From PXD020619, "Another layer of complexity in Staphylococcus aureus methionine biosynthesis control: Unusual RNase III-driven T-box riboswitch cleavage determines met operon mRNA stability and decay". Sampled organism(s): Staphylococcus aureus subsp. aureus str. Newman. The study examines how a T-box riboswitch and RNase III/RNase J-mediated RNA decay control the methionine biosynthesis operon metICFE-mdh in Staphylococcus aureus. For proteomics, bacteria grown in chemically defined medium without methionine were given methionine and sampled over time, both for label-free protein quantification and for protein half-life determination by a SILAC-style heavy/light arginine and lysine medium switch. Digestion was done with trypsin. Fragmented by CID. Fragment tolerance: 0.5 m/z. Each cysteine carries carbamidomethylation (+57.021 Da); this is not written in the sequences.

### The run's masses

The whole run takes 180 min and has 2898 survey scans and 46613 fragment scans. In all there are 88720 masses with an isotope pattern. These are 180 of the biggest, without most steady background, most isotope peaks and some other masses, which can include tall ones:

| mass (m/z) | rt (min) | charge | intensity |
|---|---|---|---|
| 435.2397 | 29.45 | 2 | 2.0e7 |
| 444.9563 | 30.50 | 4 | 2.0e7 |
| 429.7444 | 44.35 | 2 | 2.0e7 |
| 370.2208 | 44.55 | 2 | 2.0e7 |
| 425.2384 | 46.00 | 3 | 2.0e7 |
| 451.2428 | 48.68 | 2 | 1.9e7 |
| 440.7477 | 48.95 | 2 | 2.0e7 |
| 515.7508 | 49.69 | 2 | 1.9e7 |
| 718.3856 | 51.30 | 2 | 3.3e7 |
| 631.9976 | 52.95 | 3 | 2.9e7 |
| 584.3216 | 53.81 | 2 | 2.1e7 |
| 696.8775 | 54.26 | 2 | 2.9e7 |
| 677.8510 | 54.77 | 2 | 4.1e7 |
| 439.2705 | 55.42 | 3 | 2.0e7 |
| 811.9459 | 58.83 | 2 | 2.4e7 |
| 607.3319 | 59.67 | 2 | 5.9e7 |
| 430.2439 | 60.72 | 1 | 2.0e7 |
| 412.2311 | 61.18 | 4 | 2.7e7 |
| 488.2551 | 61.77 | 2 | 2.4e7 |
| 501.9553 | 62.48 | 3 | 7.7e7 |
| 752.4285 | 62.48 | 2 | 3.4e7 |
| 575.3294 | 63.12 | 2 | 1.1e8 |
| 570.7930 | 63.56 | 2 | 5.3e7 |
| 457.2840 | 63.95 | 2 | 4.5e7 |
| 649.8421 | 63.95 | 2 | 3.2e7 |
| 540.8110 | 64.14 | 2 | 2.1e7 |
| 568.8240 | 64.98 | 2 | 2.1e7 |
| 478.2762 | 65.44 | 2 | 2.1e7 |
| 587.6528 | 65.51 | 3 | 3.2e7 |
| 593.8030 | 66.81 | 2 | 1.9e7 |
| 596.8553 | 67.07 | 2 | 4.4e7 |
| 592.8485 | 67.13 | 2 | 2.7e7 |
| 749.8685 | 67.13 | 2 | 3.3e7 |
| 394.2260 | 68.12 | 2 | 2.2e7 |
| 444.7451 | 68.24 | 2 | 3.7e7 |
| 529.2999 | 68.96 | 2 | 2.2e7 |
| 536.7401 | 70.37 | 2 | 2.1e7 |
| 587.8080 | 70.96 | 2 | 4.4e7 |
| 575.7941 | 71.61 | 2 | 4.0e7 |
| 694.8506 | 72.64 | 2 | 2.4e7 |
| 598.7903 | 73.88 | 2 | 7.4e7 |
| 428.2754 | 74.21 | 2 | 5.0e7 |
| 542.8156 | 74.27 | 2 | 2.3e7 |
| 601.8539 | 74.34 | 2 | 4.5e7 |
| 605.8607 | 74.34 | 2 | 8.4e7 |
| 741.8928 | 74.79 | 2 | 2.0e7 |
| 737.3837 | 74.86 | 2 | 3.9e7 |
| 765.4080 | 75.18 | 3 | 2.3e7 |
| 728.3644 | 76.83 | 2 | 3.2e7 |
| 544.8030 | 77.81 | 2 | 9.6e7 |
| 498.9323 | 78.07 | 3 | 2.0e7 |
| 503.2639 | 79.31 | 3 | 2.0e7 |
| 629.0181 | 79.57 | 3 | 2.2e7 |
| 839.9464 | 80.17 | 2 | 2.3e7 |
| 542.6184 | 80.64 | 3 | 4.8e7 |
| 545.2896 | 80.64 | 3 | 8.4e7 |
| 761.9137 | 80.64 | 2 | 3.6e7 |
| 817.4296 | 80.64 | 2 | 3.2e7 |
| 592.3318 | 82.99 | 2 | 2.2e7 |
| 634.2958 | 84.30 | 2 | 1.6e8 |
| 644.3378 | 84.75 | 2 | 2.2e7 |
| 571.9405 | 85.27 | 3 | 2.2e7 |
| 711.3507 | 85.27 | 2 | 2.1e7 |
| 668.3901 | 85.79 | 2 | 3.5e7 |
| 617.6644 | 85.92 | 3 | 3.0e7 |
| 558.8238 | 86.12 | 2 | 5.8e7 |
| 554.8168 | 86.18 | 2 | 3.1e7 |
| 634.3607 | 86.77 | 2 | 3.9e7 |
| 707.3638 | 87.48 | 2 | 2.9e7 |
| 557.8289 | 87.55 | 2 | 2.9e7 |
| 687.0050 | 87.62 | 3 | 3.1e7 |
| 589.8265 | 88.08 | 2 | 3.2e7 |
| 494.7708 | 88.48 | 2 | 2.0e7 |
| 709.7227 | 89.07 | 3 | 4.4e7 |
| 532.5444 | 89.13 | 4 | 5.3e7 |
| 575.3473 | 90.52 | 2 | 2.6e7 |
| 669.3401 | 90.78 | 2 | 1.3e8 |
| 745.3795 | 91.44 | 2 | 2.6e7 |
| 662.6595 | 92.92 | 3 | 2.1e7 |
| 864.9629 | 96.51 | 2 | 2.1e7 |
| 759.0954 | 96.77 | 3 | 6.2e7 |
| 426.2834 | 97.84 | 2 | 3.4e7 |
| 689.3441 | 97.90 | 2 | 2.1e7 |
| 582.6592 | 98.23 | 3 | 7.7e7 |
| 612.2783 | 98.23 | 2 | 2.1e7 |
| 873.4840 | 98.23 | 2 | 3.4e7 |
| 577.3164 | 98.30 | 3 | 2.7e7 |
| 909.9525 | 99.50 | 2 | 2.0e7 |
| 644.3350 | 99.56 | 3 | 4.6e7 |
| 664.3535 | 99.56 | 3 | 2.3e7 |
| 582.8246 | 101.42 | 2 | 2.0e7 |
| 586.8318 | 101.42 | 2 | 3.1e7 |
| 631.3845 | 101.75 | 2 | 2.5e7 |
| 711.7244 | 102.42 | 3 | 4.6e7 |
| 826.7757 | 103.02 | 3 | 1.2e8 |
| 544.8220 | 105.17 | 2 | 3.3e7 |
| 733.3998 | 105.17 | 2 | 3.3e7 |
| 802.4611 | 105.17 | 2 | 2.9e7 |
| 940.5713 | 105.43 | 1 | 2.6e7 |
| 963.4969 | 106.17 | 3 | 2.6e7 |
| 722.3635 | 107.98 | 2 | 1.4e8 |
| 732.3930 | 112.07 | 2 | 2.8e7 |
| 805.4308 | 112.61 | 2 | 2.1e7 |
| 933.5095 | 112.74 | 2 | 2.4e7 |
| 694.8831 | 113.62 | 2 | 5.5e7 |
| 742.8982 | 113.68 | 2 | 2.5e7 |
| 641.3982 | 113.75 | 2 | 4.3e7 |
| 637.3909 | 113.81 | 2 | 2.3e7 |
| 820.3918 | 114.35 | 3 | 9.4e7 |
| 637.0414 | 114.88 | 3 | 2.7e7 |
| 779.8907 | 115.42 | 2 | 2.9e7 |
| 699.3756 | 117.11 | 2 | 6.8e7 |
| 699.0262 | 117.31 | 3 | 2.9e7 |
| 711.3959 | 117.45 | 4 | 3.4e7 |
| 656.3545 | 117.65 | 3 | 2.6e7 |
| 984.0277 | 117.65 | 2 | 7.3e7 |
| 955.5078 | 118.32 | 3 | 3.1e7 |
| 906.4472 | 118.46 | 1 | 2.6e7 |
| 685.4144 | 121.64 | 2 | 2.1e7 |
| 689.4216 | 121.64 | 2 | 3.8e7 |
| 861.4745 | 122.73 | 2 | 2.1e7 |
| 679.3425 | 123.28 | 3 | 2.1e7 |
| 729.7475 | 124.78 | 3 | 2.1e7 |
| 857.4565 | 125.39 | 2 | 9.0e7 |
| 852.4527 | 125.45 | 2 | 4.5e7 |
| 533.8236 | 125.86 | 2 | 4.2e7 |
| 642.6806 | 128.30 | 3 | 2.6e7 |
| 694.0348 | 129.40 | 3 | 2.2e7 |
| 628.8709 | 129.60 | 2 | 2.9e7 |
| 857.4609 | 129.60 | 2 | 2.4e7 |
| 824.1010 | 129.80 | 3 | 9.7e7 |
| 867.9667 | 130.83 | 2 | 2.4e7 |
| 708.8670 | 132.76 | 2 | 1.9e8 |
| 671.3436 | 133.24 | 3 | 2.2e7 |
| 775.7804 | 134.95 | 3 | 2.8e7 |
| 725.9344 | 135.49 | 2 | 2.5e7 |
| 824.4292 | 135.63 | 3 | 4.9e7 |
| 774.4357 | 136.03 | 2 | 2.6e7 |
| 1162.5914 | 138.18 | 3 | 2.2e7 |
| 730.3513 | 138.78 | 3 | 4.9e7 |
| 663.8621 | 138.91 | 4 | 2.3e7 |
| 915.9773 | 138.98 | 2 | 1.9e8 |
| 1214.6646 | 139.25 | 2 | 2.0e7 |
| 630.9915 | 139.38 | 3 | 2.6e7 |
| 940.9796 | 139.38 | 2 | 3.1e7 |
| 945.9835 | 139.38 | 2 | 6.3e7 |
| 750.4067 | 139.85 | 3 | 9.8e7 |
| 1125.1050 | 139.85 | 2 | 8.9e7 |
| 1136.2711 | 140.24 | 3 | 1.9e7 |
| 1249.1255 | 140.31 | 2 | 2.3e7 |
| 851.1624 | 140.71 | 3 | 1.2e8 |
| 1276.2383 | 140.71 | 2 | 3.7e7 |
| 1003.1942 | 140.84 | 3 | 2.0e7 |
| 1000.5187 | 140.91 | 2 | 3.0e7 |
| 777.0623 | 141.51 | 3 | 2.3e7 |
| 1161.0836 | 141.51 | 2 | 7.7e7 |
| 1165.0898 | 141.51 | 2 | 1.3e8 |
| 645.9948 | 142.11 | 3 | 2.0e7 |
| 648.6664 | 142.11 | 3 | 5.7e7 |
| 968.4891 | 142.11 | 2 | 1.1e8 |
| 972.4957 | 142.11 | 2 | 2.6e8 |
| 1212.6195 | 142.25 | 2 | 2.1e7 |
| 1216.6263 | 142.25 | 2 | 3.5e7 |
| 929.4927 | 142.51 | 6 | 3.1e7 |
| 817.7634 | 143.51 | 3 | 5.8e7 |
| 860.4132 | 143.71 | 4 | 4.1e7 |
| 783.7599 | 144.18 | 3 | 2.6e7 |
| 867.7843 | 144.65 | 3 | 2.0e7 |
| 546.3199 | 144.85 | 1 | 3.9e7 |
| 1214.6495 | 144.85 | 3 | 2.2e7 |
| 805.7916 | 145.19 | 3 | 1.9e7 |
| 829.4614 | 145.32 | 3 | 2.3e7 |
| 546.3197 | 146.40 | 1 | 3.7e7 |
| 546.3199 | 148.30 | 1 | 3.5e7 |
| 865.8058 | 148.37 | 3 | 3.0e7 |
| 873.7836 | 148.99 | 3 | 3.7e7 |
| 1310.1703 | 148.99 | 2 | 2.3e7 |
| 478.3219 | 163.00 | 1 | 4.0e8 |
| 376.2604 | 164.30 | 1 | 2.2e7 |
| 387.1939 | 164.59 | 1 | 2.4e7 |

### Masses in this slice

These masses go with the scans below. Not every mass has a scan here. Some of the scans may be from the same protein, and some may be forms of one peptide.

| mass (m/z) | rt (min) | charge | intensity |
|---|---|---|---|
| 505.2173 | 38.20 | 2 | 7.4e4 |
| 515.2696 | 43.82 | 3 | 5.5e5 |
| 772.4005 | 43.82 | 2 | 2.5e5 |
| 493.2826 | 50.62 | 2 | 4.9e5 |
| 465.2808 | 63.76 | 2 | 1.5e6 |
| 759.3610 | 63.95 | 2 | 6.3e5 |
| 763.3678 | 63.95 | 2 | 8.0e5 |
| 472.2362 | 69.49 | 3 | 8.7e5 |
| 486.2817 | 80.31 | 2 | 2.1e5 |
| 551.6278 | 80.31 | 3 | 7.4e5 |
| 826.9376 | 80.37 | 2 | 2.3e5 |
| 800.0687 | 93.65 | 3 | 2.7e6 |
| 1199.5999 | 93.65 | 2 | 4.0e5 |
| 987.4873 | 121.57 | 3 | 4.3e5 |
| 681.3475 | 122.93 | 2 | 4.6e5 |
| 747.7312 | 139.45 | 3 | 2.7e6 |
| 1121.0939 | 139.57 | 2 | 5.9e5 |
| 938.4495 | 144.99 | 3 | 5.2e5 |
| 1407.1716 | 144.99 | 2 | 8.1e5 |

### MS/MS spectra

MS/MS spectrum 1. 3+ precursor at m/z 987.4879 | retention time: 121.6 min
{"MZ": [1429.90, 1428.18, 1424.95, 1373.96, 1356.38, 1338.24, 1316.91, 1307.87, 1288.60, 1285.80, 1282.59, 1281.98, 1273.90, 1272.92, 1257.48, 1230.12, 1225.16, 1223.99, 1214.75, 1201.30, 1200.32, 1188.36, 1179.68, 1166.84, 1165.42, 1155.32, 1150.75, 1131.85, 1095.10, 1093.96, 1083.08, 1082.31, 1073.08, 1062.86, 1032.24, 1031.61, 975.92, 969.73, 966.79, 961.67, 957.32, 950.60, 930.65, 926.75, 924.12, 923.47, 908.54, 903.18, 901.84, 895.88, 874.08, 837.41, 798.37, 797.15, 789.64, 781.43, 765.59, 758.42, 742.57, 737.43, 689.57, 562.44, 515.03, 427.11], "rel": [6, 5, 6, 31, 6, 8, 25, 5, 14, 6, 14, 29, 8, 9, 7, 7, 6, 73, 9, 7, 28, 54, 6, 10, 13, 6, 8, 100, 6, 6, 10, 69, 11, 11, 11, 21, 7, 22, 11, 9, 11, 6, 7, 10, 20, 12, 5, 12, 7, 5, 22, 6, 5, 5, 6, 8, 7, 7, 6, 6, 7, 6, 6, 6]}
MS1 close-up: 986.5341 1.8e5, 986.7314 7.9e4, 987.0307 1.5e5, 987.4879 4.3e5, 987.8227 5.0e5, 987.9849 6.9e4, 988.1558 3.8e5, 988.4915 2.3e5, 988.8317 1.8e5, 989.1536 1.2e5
Fragment annotation:
y4: 562.44
y6: 837.41
y7: 908.54
y9: 1165.42
y14++: 874.08
y15++: 923.47
y17++: 1031.61
y18++: 1082.31
y19++: 1131.85
y20++: 1188.36
y21++: 1223.99
y22++: 1288.60
y23++: 1316.91
y24++: 1373.96
b8: 798.37
b20++: 1062.86
b22++: 1200.32
b23++: 1281.98
y18-H2O++: 1073.08
b12 or y21-H2O++: 1214.75
Likeliest peptide: ITNGEAIVTTDVGQHQMWAAQFYPFK[+8.0142], probability 0.99

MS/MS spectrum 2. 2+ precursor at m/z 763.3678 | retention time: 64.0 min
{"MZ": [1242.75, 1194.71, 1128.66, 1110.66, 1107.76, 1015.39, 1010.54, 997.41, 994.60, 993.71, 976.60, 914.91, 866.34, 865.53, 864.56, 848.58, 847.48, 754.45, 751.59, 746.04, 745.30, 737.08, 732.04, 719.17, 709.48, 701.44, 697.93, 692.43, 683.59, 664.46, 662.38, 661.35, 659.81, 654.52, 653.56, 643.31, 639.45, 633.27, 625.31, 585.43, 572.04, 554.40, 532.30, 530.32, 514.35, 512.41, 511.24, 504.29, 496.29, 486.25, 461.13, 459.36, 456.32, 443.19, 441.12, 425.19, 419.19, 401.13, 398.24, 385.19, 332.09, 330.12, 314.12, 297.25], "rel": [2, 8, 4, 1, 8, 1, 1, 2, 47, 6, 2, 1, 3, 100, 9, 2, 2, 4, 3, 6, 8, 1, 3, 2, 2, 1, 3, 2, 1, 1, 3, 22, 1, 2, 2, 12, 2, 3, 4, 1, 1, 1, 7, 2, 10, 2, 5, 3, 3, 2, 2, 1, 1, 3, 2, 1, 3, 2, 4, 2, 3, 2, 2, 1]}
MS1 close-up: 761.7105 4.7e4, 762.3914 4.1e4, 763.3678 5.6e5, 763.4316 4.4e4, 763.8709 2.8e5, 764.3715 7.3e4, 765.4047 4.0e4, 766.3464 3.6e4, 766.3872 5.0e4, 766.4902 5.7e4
Fragment annotation:
y3: 398.24
y4: 511.24
y5: 639.45
y7: 865.53
y8: 994.60
y9: 1107.76
y10: 1194.71
y12++: 697.93
b3: 332.09
b4: 419.19
b5: 532.30
b6: 661.35
b10: 1128.66
y8-H2O: 976.60
b4-H2O: 401.13
b5-H2O: 514.35
b6-H2O: 643.31
a5: 504.29
a6: 633.27
precursor-H2O++: 754.45
y4 13C: 512.41
y7 13C: 866.34
Likeliest peptide: MAESLEPEQLNEK[+8.0142], probability 0.99

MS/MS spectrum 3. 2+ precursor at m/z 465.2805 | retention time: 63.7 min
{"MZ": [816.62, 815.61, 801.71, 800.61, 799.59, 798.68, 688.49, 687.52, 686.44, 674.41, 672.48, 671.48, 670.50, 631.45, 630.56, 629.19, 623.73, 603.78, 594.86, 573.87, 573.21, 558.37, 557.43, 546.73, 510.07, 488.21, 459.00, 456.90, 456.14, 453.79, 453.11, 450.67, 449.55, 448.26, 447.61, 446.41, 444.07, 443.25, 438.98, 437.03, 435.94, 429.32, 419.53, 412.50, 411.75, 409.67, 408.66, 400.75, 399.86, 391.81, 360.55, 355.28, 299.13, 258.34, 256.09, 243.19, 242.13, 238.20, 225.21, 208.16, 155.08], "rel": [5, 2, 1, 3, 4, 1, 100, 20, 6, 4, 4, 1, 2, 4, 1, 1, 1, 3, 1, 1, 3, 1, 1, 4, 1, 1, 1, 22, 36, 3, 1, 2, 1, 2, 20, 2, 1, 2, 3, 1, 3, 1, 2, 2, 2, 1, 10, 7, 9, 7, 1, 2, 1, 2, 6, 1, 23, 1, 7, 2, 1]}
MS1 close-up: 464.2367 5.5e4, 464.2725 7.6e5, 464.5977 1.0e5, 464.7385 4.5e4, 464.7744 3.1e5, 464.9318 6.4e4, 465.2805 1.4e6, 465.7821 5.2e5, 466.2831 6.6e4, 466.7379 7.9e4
Fragment annotation:
y2: 242.13
b6: 631.45
b7: 688.49
y2-NH3: 225.21
b7-H2O: 670.50
precursor-H2O++: 456.14
b7-H2O 13C: 671.48
Likeliest peptide: ALLLYGGSK[+8.0142], probability 0.45; else KLNQWLK, probability 0.20
More than one peptide fits the precursor and some of the fragments.

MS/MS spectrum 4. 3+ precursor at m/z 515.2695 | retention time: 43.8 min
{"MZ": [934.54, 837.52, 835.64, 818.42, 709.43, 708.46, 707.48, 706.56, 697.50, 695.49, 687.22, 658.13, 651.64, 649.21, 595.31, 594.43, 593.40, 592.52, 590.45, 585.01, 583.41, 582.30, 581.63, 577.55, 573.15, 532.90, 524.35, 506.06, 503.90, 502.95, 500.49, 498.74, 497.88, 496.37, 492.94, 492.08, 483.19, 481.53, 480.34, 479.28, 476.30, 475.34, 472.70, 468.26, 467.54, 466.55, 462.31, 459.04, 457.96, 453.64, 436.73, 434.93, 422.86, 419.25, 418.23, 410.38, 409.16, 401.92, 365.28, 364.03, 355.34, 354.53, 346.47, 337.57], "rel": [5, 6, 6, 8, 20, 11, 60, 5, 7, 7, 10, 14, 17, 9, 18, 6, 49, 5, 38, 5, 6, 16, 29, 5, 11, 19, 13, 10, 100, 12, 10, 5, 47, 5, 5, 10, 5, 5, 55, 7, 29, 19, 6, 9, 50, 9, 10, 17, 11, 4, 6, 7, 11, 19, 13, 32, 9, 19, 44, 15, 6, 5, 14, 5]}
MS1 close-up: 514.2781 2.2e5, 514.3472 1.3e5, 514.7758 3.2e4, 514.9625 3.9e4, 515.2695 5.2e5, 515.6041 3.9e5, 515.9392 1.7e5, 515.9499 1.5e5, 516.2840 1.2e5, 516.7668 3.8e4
Fragment annotation:
y3: 365.28
y4: 480.34
y5: 593.40
y6: 707.48
y7: 835.64
y7++: 418.23
y8++: 475.34
y11++: 658.13
b4: 496.37
b5: 595.31
b6: 709.43
b6++: 355.34
b7: 837.52
b7++: 419.25
b8++: 476.30
b9++: 532.90
b10++: 590.45
b12++: 695.49
y4-H2O: 462.31
b4-NH3: 479.28
b7-H2O++: 410.38
y4 13C: 481.53
y5 13C: 594.43
y6 13C: 708.46
Likeliest peptide: TQHEVNQNIDPLK[+8.0142], probability 0.99

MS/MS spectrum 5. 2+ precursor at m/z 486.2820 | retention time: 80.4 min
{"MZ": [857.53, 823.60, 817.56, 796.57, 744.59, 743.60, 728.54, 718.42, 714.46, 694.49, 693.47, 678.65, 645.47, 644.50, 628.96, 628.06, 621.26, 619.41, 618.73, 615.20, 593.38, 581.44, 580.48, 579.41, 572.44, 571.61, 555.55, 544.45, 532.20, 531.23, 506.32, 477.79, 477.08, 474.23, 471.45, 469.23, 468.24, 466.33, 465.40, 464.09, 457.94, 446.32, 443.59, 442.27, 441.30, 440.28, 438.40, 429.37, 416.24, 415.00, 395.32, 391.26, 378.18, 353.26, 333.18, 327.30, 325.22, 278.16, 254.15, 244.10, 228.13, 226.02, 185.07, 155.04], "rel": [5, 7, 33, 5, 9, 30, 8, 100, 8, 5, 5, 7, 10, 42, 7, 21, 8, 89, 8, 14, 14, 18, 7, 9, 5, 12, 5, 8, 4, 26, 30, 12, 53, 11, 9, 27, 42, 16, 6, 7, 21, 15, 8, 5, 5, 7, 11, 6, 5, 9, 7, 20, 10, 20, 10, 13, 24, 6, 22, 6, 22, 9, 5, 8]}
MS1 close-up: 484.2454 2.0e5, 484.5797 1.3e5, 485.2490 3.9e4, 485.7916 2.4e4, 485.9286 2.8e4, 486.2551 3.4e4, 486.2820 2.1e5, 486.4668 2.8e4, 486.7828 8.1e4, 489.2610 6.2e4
Fragment annotation:
y2: 244.10
y3: 391.26
y4: 506.32
y5: 619.41
y6: 718.42
y7: 817.56
y8++: 457.94
b2: 155.04
b3: 254.15
b4: 353.26
b5: 466.33
b6: 581.44
b7: 728.54
a4: 325.22
precursor-H2O++: 477.08
Likeliest peptide: GPVVIDFPK, probability 0.99

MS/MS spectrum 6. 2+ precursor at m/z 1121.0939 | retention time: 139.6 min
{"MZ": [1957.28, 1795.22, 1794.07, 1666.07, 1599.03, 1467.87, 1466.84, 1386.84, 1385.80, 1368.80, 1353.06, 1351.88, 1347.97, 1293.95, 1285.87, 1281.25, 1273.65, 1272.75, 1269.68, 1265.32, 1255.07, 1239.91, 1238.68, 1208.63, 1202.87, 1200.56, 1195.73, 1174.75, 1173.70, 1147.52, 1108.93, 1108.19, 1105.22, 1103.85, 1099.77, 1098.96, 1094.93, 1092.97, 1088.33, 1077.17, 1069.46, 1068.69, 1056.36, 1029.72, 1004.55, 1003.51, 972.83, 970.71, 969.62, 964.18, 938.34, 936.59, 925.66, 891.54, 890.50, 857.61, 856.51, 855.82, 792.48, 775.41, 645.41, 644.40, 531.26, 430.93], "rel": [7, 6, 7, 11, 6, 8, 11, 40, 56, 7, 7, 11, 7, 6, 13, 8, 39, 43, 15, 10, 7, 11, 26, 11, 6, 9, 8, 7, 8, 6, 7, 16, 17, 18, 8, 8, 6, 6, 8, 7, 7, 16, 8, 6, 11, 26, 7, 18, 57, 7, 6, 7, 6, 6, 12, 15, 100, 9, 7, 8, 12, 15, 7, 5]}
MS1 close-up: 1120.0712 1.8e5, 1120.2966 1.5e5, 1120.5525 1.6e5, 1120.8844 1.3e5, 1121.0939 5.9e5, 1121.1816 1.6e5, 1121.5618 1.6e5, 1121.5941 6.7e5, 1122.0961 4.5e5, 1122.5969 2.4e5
Fragment annotation:
y5: 531.26
y6: 644.40
y8: 856.51
y9: 969.62
y10: 1068.69
y12: 1238.68
y13: 1351.88
y14: 1466.84
y16: 1666.07
b7: 775.41
b8: 890.50
b9: 1003.51
b11: 1173.70
b12: 1272.75
b13: 1385.80
b13-NH3: 1368.80
y8 13C: 857.61
b8 13C: 891.54
y9 13C: 970.71
b9 13C: 1004.55
b11 13C: 1174.75
b12 13C: 1273.65
y13 13C: 1353.06
b13 13C: 1386.84
y14 13C: 1467.87
Likeliest peptide: FHYGAAQDLLGVIPDLTAFGK[+8.0142], probability 0.99

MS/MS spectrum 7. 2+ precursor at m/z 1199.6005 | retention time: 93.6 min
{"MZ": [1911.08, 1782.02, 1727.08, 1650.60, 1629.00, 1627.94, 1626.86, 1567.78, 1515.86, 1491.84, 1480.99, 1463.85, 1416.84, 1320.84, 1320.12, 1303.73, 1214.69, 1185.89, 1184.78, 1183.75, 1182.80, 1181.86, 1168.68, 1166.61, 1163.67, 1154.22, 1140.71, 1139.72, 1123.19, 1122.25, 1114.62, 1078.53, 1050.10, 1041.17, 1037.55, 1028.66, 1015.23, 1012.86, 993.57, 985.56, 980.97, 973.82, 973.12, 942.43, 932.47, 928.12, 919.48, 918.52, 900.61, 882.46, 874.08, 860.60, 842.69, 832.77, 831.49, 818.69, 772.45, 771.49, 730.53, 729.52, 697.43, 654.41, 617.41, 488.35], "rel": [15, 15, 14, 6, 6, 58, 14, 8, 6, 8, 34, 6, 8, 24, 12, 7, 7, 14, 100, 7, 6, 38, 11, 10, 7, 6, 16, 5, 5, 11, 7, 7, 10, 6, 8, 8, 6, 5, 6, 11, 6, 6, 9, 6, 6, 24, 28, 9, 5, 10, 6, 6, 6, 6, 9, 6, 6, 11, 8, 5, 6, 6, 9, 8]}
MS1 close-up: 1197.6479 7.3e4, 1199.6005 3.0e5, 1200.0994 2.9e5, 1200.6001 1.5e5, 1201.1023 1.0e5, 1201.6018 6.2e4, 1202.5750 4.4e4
Fragment annotation:
y4: 488.35
y5: 617.41
y6: 730.53
y7: 831.49
y10: 1184.78
y11: 1320.84
y12: 1480.99
y13: 1627.94
y14: 1727.08
y15++: 928.12
y16++: 985.56
y17++: 1050.10
y18++: 1114.62
b7: 771.49
b8: 918.52
b9: 1078.53
b10: 1214.69
b13: 1567.78
b15: 1782.02
b16: 1911.08
b17++: 1037.55
y12-NH3: 1463.85
y17-H2O++: 1041.17
b6-H2O: 654.41
b8-H2O: 900.61
b7 13C: 772.45
y10 13C: 1185.89
y13 13C: 1629.00
Likeliest peptide: LGEEDQVFCK[+8.0142]PQQTIEYIGK[+8.0142], probability 0.99

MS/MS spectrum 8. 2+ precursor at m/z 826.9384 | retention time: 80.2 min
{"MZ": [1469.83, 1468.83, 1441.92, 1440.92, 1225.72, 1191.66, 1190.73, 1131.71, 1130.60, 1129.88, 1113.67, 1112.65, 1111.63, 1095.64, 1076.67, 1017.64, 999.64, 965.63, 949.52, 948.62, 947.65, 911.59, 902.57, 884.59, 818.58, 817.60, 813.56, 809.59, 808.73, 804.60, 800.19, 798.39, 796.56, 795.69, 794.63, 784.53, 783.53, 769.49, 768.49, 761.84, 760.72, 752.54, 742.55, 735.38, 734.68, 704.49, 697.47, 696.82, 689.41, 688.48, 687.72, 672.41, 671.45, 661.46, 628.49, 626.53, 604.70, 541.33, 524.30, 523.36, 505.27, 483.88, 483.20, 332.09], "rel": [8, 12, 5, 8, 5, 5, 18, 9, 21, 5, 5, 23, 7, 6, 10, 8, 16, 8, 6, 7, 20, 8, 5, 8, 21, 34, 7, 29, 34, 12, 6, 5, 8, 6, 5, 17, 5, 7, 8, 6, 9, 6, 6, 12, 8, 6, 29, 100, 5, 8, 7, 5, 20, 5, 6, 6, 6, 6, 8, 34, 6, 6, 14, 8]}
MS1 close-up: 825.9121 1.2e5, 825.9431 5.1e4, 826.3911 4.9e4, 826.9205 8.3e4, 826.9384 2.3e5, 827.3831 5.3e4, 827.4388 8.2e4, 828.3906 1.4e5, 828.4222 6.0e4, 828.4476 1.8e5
Fragment annotation:
y4: 523.36
y7: 965.63
y7++: 483.20
y10++: 661.46
y11++: 696.82
b3: 332.09
b6: 688.48
b9: 1130.60
b12: 1468.83
y4-H2O: 505.27
y6-H2O: 784.53
y8-H2O: 1076.67
y9-H2O: 1190.73
b5-H2O: 541.33
b9-H2O: 1112.65
y5-H2O or b6-NH3: 671.45
y7-H2O or b8-NH3: 947.65
precursor-H2O++: 817.60
y4 13C: 524.30
b9 13C: 1131.71
b12 13C: 1469.83
Likeliest peptide: MEALNEYIR[+10.0083]PQLR[+10.0083], probability 0.99

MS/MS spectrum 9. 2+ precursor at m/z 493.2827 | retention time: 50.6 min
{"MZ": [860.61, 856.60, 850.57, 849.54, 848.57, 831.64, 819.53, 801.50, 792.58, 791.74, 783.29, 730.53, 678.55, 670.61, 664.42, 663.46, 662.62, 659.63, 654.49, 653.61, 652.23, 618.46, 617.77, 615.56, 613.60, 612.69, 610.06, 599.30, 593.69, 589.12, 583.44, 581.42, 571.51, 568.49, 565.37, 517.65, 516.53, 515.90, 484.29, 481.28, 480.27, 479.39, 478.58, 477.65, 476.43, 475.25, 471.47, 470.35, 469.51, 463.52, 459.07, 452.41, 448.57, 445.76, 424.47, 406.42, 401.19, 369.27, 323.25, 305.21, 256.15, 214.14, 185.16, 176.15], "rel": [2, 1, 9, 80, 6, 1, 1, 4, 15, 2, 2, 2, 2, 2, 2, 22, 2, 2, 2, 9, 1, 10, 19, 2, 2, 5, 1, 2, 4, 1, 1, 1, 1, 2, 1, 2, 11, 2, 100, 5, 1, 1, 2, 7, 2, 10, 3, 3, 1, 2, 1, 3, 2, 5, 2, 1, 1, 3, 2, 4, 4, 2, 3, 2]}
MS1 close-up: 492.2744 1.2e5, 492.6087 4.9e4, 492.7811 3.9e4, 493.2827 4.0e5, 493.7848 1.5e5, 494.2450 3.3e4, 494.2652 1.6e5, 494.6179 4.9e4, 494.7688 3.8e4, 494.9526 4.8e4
Fragment annotation:
y1: 185.16
y2: 256.15
y3: 369.27
y4: 516.53
y5: 663.46
y6: 792.58
y7: 849.54
b4: 470.35
b7: 801.50
b3-H2O: 305.21
b4-H2O: 452.41
precursor-H2O++: 484.29
y4 13C: 517.65
y5 13C: 664.42
y7 13C: 850.57
Likeliest peptide: K[+8.0142]GEFFIAR[+10.0083], probability 0.99

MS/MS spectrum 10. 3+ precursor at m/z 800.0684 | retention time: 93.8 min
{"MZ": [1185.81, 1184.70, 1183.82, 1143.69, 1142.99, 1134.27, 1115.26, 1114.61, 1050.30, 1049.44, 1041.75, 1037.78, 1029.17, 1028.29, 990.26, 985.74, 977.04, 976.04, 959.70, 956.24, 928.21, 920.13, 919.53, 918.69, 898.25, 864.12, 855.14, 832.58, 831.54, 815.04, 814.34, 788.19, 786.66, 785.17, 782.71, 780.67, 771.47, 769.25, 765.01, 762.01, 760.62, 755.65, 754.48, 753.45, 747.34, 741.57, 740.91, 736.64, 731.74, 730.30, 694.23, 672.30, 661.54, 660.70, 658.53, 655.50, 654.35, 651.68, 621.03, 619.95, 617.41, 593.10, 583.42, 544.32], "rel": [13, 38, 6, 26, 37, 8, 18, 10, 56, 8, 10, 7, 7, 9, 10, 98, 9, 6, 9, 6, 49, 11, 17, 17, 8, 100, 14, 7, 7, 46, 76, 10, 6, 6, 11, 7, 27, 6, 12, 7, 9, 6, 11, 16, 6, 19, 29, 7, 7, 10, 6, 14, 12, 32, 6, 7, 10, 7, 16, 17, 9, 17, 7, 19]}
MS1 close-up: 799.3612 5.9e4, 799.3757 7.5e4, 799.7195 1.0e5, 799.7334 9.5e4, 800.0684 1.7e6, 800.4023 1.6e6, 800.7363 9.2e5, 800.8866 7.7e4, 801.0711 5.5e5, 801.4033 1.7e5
Same neutral mass as scan 7, at another charge and at about the same time. Recurring here: that scan's b17++, y5, y7, y10, y15++, y16++, y17++ and y18++.
Fragment annotation:
y5: 617.41
y7: 831.54
y8: 959.70
y10: 1184.70
y10++: 593.10
y11++: 660.70
y12++: 740.91
y13++: 814.34
y14++: 864.12
y15++: 928.21
y16++: 985.74
y17++: 1050.30
y18++: 1114.61
y19++: 1142.99
b5: 544.32
b6: 672.30
b7: 771.47
b16++: 956.24
b17++: 1037.78
y14-H2O++: 855.14
b6-H2O: 654.35
b7-H2O: 753.45
y10 13C: 1185.81
Likeliest peptide: LGEEDQVFCK[+8.0142]PQQTIEYIGK[+8.0142], probability 0.99

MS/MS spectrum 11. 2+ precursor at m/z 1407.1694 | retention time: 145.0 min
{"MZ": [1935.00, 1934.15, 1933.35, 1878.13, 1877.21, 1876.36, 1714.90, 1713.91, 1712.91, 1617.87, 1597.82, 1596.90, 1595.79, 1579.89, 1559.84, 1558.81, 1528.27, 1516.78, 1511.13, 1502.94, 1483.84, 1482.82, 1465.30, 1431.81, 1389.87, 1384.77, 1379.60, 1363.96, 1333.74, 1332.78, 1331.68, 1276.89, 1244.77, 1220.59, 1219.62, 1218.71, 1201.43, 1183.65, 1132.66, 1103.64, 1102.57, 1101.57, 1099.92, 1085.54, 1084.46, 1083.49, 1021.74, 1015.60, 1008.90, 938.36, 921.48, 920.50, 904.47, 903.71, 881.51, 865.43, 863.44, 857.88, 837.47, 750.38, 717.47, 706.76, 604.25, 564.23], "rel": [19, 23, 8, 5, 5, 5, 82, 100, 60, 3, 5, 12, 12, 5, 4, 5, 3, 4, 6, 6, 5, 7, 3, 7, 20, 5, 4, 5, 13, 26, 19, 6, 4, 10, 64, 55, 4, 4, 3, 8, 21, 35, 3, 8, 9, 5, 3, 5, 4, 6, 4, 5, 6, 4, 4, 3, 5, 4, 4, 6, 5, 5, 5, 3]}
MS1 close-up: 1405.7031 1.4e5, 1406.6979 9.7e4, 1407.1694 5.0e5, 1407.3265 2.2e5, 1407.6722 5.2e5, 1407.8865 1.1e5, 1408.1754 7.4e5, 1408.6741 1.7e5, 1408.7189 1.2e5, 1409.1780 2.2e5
Fragment annotation:
y10: 1218.71
y11: 1331.68
y14: 1558.81
y16: 1712.91
b7: 881.51
b8: 938.36
b9: 1101.57
b14: 1482.82
b15: 1595.79
b5-NH3: 604.25
b6-NH3: 717.47
b7-H2O: 863.44
b8-H2O: 920.50
b9-H2O: 1083.49
b9-NH3: 1084.46
b9 13C: 1102.57
y14 13C: 1559.84
b15 13C: 1596.90
Likeliest peptide: ENVDYLFGYPGGAVLPLYDTFYDGK, probability 0.90

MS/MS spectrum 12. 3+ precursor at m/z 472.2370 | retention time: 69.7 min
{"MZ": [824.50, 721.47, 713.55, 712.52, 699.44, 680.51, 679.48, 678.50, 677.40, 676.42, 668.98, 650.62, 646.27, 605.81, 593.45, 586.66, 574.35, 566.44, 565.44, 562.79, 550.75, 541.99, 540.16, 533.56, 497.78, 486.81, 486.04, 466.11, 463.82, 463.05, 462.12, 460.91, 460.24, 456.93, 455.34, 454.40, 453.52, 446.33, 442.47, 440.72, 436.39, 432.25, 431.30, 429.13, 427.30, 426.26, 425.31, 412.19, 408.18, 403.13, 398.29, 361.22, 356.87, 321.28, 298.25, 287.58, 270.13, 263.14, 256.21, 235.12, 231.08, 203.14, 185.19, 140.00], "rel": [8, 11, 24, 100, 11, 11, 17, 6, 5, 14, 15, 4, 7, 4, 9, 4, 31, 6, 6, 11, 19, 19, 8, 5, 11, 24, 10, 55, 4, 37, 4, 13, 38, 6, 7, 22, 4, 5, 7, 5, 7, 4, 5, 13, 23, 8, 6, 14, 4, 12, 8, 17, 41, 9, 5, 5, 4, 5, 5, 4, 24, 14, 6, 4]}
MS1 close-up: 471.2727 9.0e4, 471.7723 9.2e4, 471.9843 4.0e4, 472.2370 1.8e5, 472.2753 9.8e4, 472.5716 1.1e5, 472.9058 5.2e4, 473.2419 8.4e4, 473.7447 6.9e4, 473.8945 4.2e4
Fragment annotation:
y1: 185.19
y3: 427.30
y4: 574.35
y5: 721.47
y5++: 361.22
y6++: 429.13
y7++: 486.81
y8++: 550.75
y8-H2O++: 541.99
b2-NH3: 298.25
b3-H2O: 425.31
b3-NH3: 426.26
b5-H2O: 676.42
Likeliest peptide: QWQDK[+8.0142]FFNQR[+10.0083], probability 0.99

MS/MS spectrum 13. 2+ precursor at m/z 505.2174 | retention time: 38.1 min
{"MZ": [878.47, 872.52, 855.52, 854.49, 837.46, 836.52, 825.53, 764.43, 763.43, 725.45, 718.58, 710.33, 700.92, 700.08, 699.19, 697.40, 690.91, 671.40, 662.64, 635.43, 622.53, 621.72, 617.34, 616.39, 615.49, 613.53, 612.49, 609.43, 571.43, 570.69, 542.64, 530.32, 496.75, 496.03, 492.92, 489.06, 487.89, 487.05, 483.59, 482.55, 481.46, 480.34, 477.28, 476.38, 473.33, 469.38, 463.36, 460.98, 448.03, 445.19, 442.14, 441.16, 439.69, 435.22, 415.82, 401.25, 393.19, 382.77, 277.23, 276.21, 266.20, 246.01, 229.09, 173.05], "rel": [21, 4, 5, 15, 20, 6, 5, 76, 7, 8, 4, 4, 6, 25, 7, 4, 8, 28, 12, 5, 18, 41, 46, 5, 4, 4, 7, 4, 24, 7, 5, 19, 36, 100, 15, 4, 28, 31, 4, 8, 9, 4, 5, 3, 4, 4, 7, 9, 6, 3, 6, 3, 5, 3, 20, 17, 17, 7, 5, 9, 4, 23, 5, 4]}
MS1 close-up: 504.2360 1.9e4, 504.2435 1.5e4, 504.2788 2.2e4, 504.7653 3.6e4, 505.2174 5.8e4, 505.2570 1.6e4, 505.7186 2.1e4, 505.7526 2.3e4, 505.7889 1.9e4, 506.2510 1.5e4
Fragment annotation:
y3: 401.25
y4: 530.32
y5: 617.34
y6: 764.43
y6++: 382.77
y7: 878.47
b2: 246.01
b3: 393.19
b4: 480.34
b5: 609.43
b2-NH3: 229.09
precursor-H2O++: 496.03
Likeliest peptide: MNFSESER[+10.0083], probability 0.99

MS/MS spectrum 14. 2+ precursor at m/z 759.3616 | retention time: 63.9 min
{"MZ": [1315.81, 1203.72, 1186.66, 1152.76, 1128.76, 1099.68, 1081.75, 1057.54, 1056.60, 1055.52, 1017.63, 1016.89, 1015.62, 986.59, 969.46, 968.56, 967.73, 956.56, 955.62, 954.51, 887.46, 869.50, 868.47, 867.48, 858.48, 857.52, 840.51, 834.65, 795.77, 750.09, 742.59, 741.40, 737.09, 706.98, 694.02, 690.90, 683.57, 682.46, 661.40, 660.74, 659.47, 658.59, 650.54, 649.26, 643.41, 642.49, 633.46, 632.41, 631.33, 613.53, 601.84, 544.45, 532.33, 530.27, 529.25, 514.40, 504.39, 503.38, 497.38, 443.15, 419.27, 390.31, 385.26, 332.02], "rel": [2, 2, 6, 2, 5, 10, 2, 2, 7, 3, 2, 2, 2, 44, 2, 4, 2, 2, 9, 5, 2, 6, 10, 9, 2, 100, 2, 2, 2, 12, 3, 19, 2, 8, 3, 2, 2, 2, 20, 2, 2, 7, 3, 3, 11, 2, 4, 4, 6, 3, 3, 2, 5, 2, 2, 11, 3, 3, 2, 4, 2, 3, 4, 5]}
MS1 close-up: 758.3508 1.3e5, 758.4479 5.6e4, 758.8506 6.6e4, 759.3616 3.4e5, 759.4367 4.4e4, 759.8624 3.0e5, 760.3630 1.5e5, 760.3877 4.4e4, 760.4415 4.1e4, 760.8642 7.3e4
Compared with scan 2, this peptide measures about 8.01 Da lighter. Recurring here: scan 2's b4, b5, b6 and b10. Shifted by that mass: that scan's y3 to 390.31, y4 to 503.38, y5 to 631.33, y7 to 857.52, y8 to 986.59.
Fragment annotation:
y3: 390.31
y4: 503.38
y5: 631.33
y7: 857.52
y8: 986.59
y9: 1099.68
y10: 1186.66
y11: 1315.81
y11++: 658.59
y12++: 694.02
b4: 419.27
b5: 532.33
b6: 661.40
b8: 887.46
b10: 1128.76
y7-NH3: 840.51
y8-H2O: 968.56
b5-H2O: 514.40
b6-H2O: 643.41
b7-NH3: 741.40
a5: 504.39
precursor-H2O++: 750.09
y7 13C: 858.48
Likeliest peptide: MAESLEPEQLNEK, probability 0.99

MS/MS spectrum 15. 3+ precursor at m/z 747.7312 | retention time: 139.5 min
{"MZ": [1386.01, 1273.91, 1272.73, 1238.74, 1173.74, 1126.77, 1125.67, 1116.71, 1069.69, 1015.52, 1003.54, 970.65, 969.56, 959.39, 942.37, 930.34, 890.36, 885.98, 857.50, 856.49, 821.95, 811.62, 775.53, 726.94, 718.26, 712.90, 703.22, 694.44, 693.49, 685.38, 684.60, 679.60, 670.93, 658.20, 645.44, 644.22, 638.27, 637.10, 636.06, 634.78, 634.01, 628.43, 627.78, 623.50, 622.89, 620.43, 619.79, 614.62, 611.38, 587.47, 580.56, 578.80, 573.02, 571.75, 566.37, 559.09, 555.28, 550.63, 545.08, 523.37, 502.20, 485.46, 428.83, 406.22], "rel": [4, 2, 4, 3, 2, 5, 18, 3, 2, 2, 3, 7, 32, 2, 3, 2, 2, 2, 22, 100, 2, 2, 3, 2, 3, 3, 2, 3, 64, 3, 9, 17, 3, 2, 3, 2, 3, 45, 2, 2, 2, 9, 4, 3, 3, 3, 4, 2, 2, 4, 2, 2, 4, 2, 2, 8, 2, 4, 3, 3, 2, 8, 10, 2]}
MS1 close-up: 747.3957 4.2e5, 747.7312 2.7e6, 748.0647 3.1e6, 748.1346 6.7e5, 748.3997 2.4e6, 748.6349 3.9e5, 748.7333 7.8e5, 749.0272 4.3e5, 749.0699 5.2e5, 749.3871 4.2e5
The same neutral mass as scan 6, in a different charge state and at about the same time. Recurring here: scan 6's b8, b9, b11, b12, y8, y9 and y12.
Fragment annotation:
y8: 856.49
y8++: 428.83
y9: 969.56
y9++: 485.46
y11: 1125.67
y12: 1238.74
b8: 890.36
b9: 1003.54
b10: 1116.71
b11: 1173.74
b11++: 587.47
b12: 1272.73
b12++: 637.10
b13++: 693.49
b19++: 1015.52
b13-H2O++: 684.60
y8 13C: 857.50
y9 13C: 970.65
y11 13C: 1126.77
b12 13C: 1273.91
Likeliest peptide: FHYGAAQDLLGVIPDLTAFGK[+8.0142], probability 0.99

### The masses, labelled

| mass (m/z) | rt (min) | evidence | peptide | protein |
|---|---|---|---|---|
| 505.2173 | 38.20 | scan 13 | MNFSESER[+10.0083] | hemL2 |
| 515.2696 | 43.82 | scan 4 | TQHEVNQNIDPLK[+8.0142] | ilvB |
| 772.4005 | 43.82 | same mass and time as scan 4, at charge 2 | TQHEVNQNIDPLK[+8.0142] | ilvB |
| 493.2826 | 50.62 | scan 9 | K[+8.0142]GEFFIAR[+10.0083] | NWMN_0972 (or a close relative) |
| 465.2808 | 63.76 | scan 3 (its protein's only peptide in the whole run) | ALLLYGGSK[+8.0142] (only a guess) | Bacteriophage/plasmid primase P4 C-terminal domain-containing protein (Q936H9), if the peptide is right (rests on one peptide) |
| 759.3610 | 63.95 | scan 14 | MAESLEPEQLNEK | ilvB |
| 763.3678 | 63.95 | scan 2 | MAESLEPEQLNEK[+8.0142] | ilvB |
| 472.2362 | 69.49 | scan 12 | QWQDK[+8.0142]FFNQR[+10.0083] | ilvB |
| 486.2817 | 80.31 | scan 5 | GPVVIDFPK | ilvB |
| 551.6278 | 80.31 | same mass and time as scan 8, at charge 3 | MEALNEYIR[+10.0083]PQLR[+10.0083] | NWMN_0972 |
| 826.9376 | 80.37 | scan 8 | MEALNEYIR[+10.0083]PQLR[+10.0083] | NWMN_0972 |
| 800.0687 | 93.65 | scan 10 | LGEEDQVFCK[+8.0142]PQQTIEYIGK[+8.0142] | ilvB |
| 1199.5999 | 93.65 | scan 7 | LGEEDQVFCK[+8.0142]PQQTIEYIGK[+8.0142] | ilvB |
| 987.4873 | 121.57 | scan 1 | ITNGEAIVTTDVGQHQMWAAQFYPFK[+8.0142] | ilvB |
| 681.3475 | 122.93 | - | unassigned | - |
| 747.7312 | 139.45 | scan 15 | FHYGAAQDLLGVIPDLTAFGK[+8.0142] | hemL2 |
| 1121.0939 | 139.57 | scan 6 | FHYGAAQDLLGVIPDLTAFGK[+8.0142] | hemL2 |
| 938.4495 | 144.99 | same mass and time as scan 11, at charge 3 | ENVDYLFGYPGGAVLPLYDTFYDGK | ilvB |
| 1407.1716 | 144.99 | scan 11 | ENVDYLFGYPGGAVLPLYDTFYDGK | ilvB |

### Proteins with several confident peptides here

- Scans 1, 2, 4, 5, 7, 10, 11, 12 and 14: 7 peptides of Acetolactate synthase (ilvB, A0A0H3K9N7). These scans cover residues 4-29, 48-72, 185-193, 387-432 and 506-515 of its 589 residues.
- Scans 6, 13 and 15: 2 peptides of Glutamate-1-semialdehyde 2,1-aminomutase 2 (hemL2, A6QI46). These scans cover residues 1-8 and 248-268 of its 429 residues.
- Scans 8 and 9: 2 peptides of UPF0637 protein NWMN_0972 (NWMN_0972, A6QFW2). These scans cover residues 23-35 and 165-172 of its 204 residues. 1 of the peptides could also come from a close relative.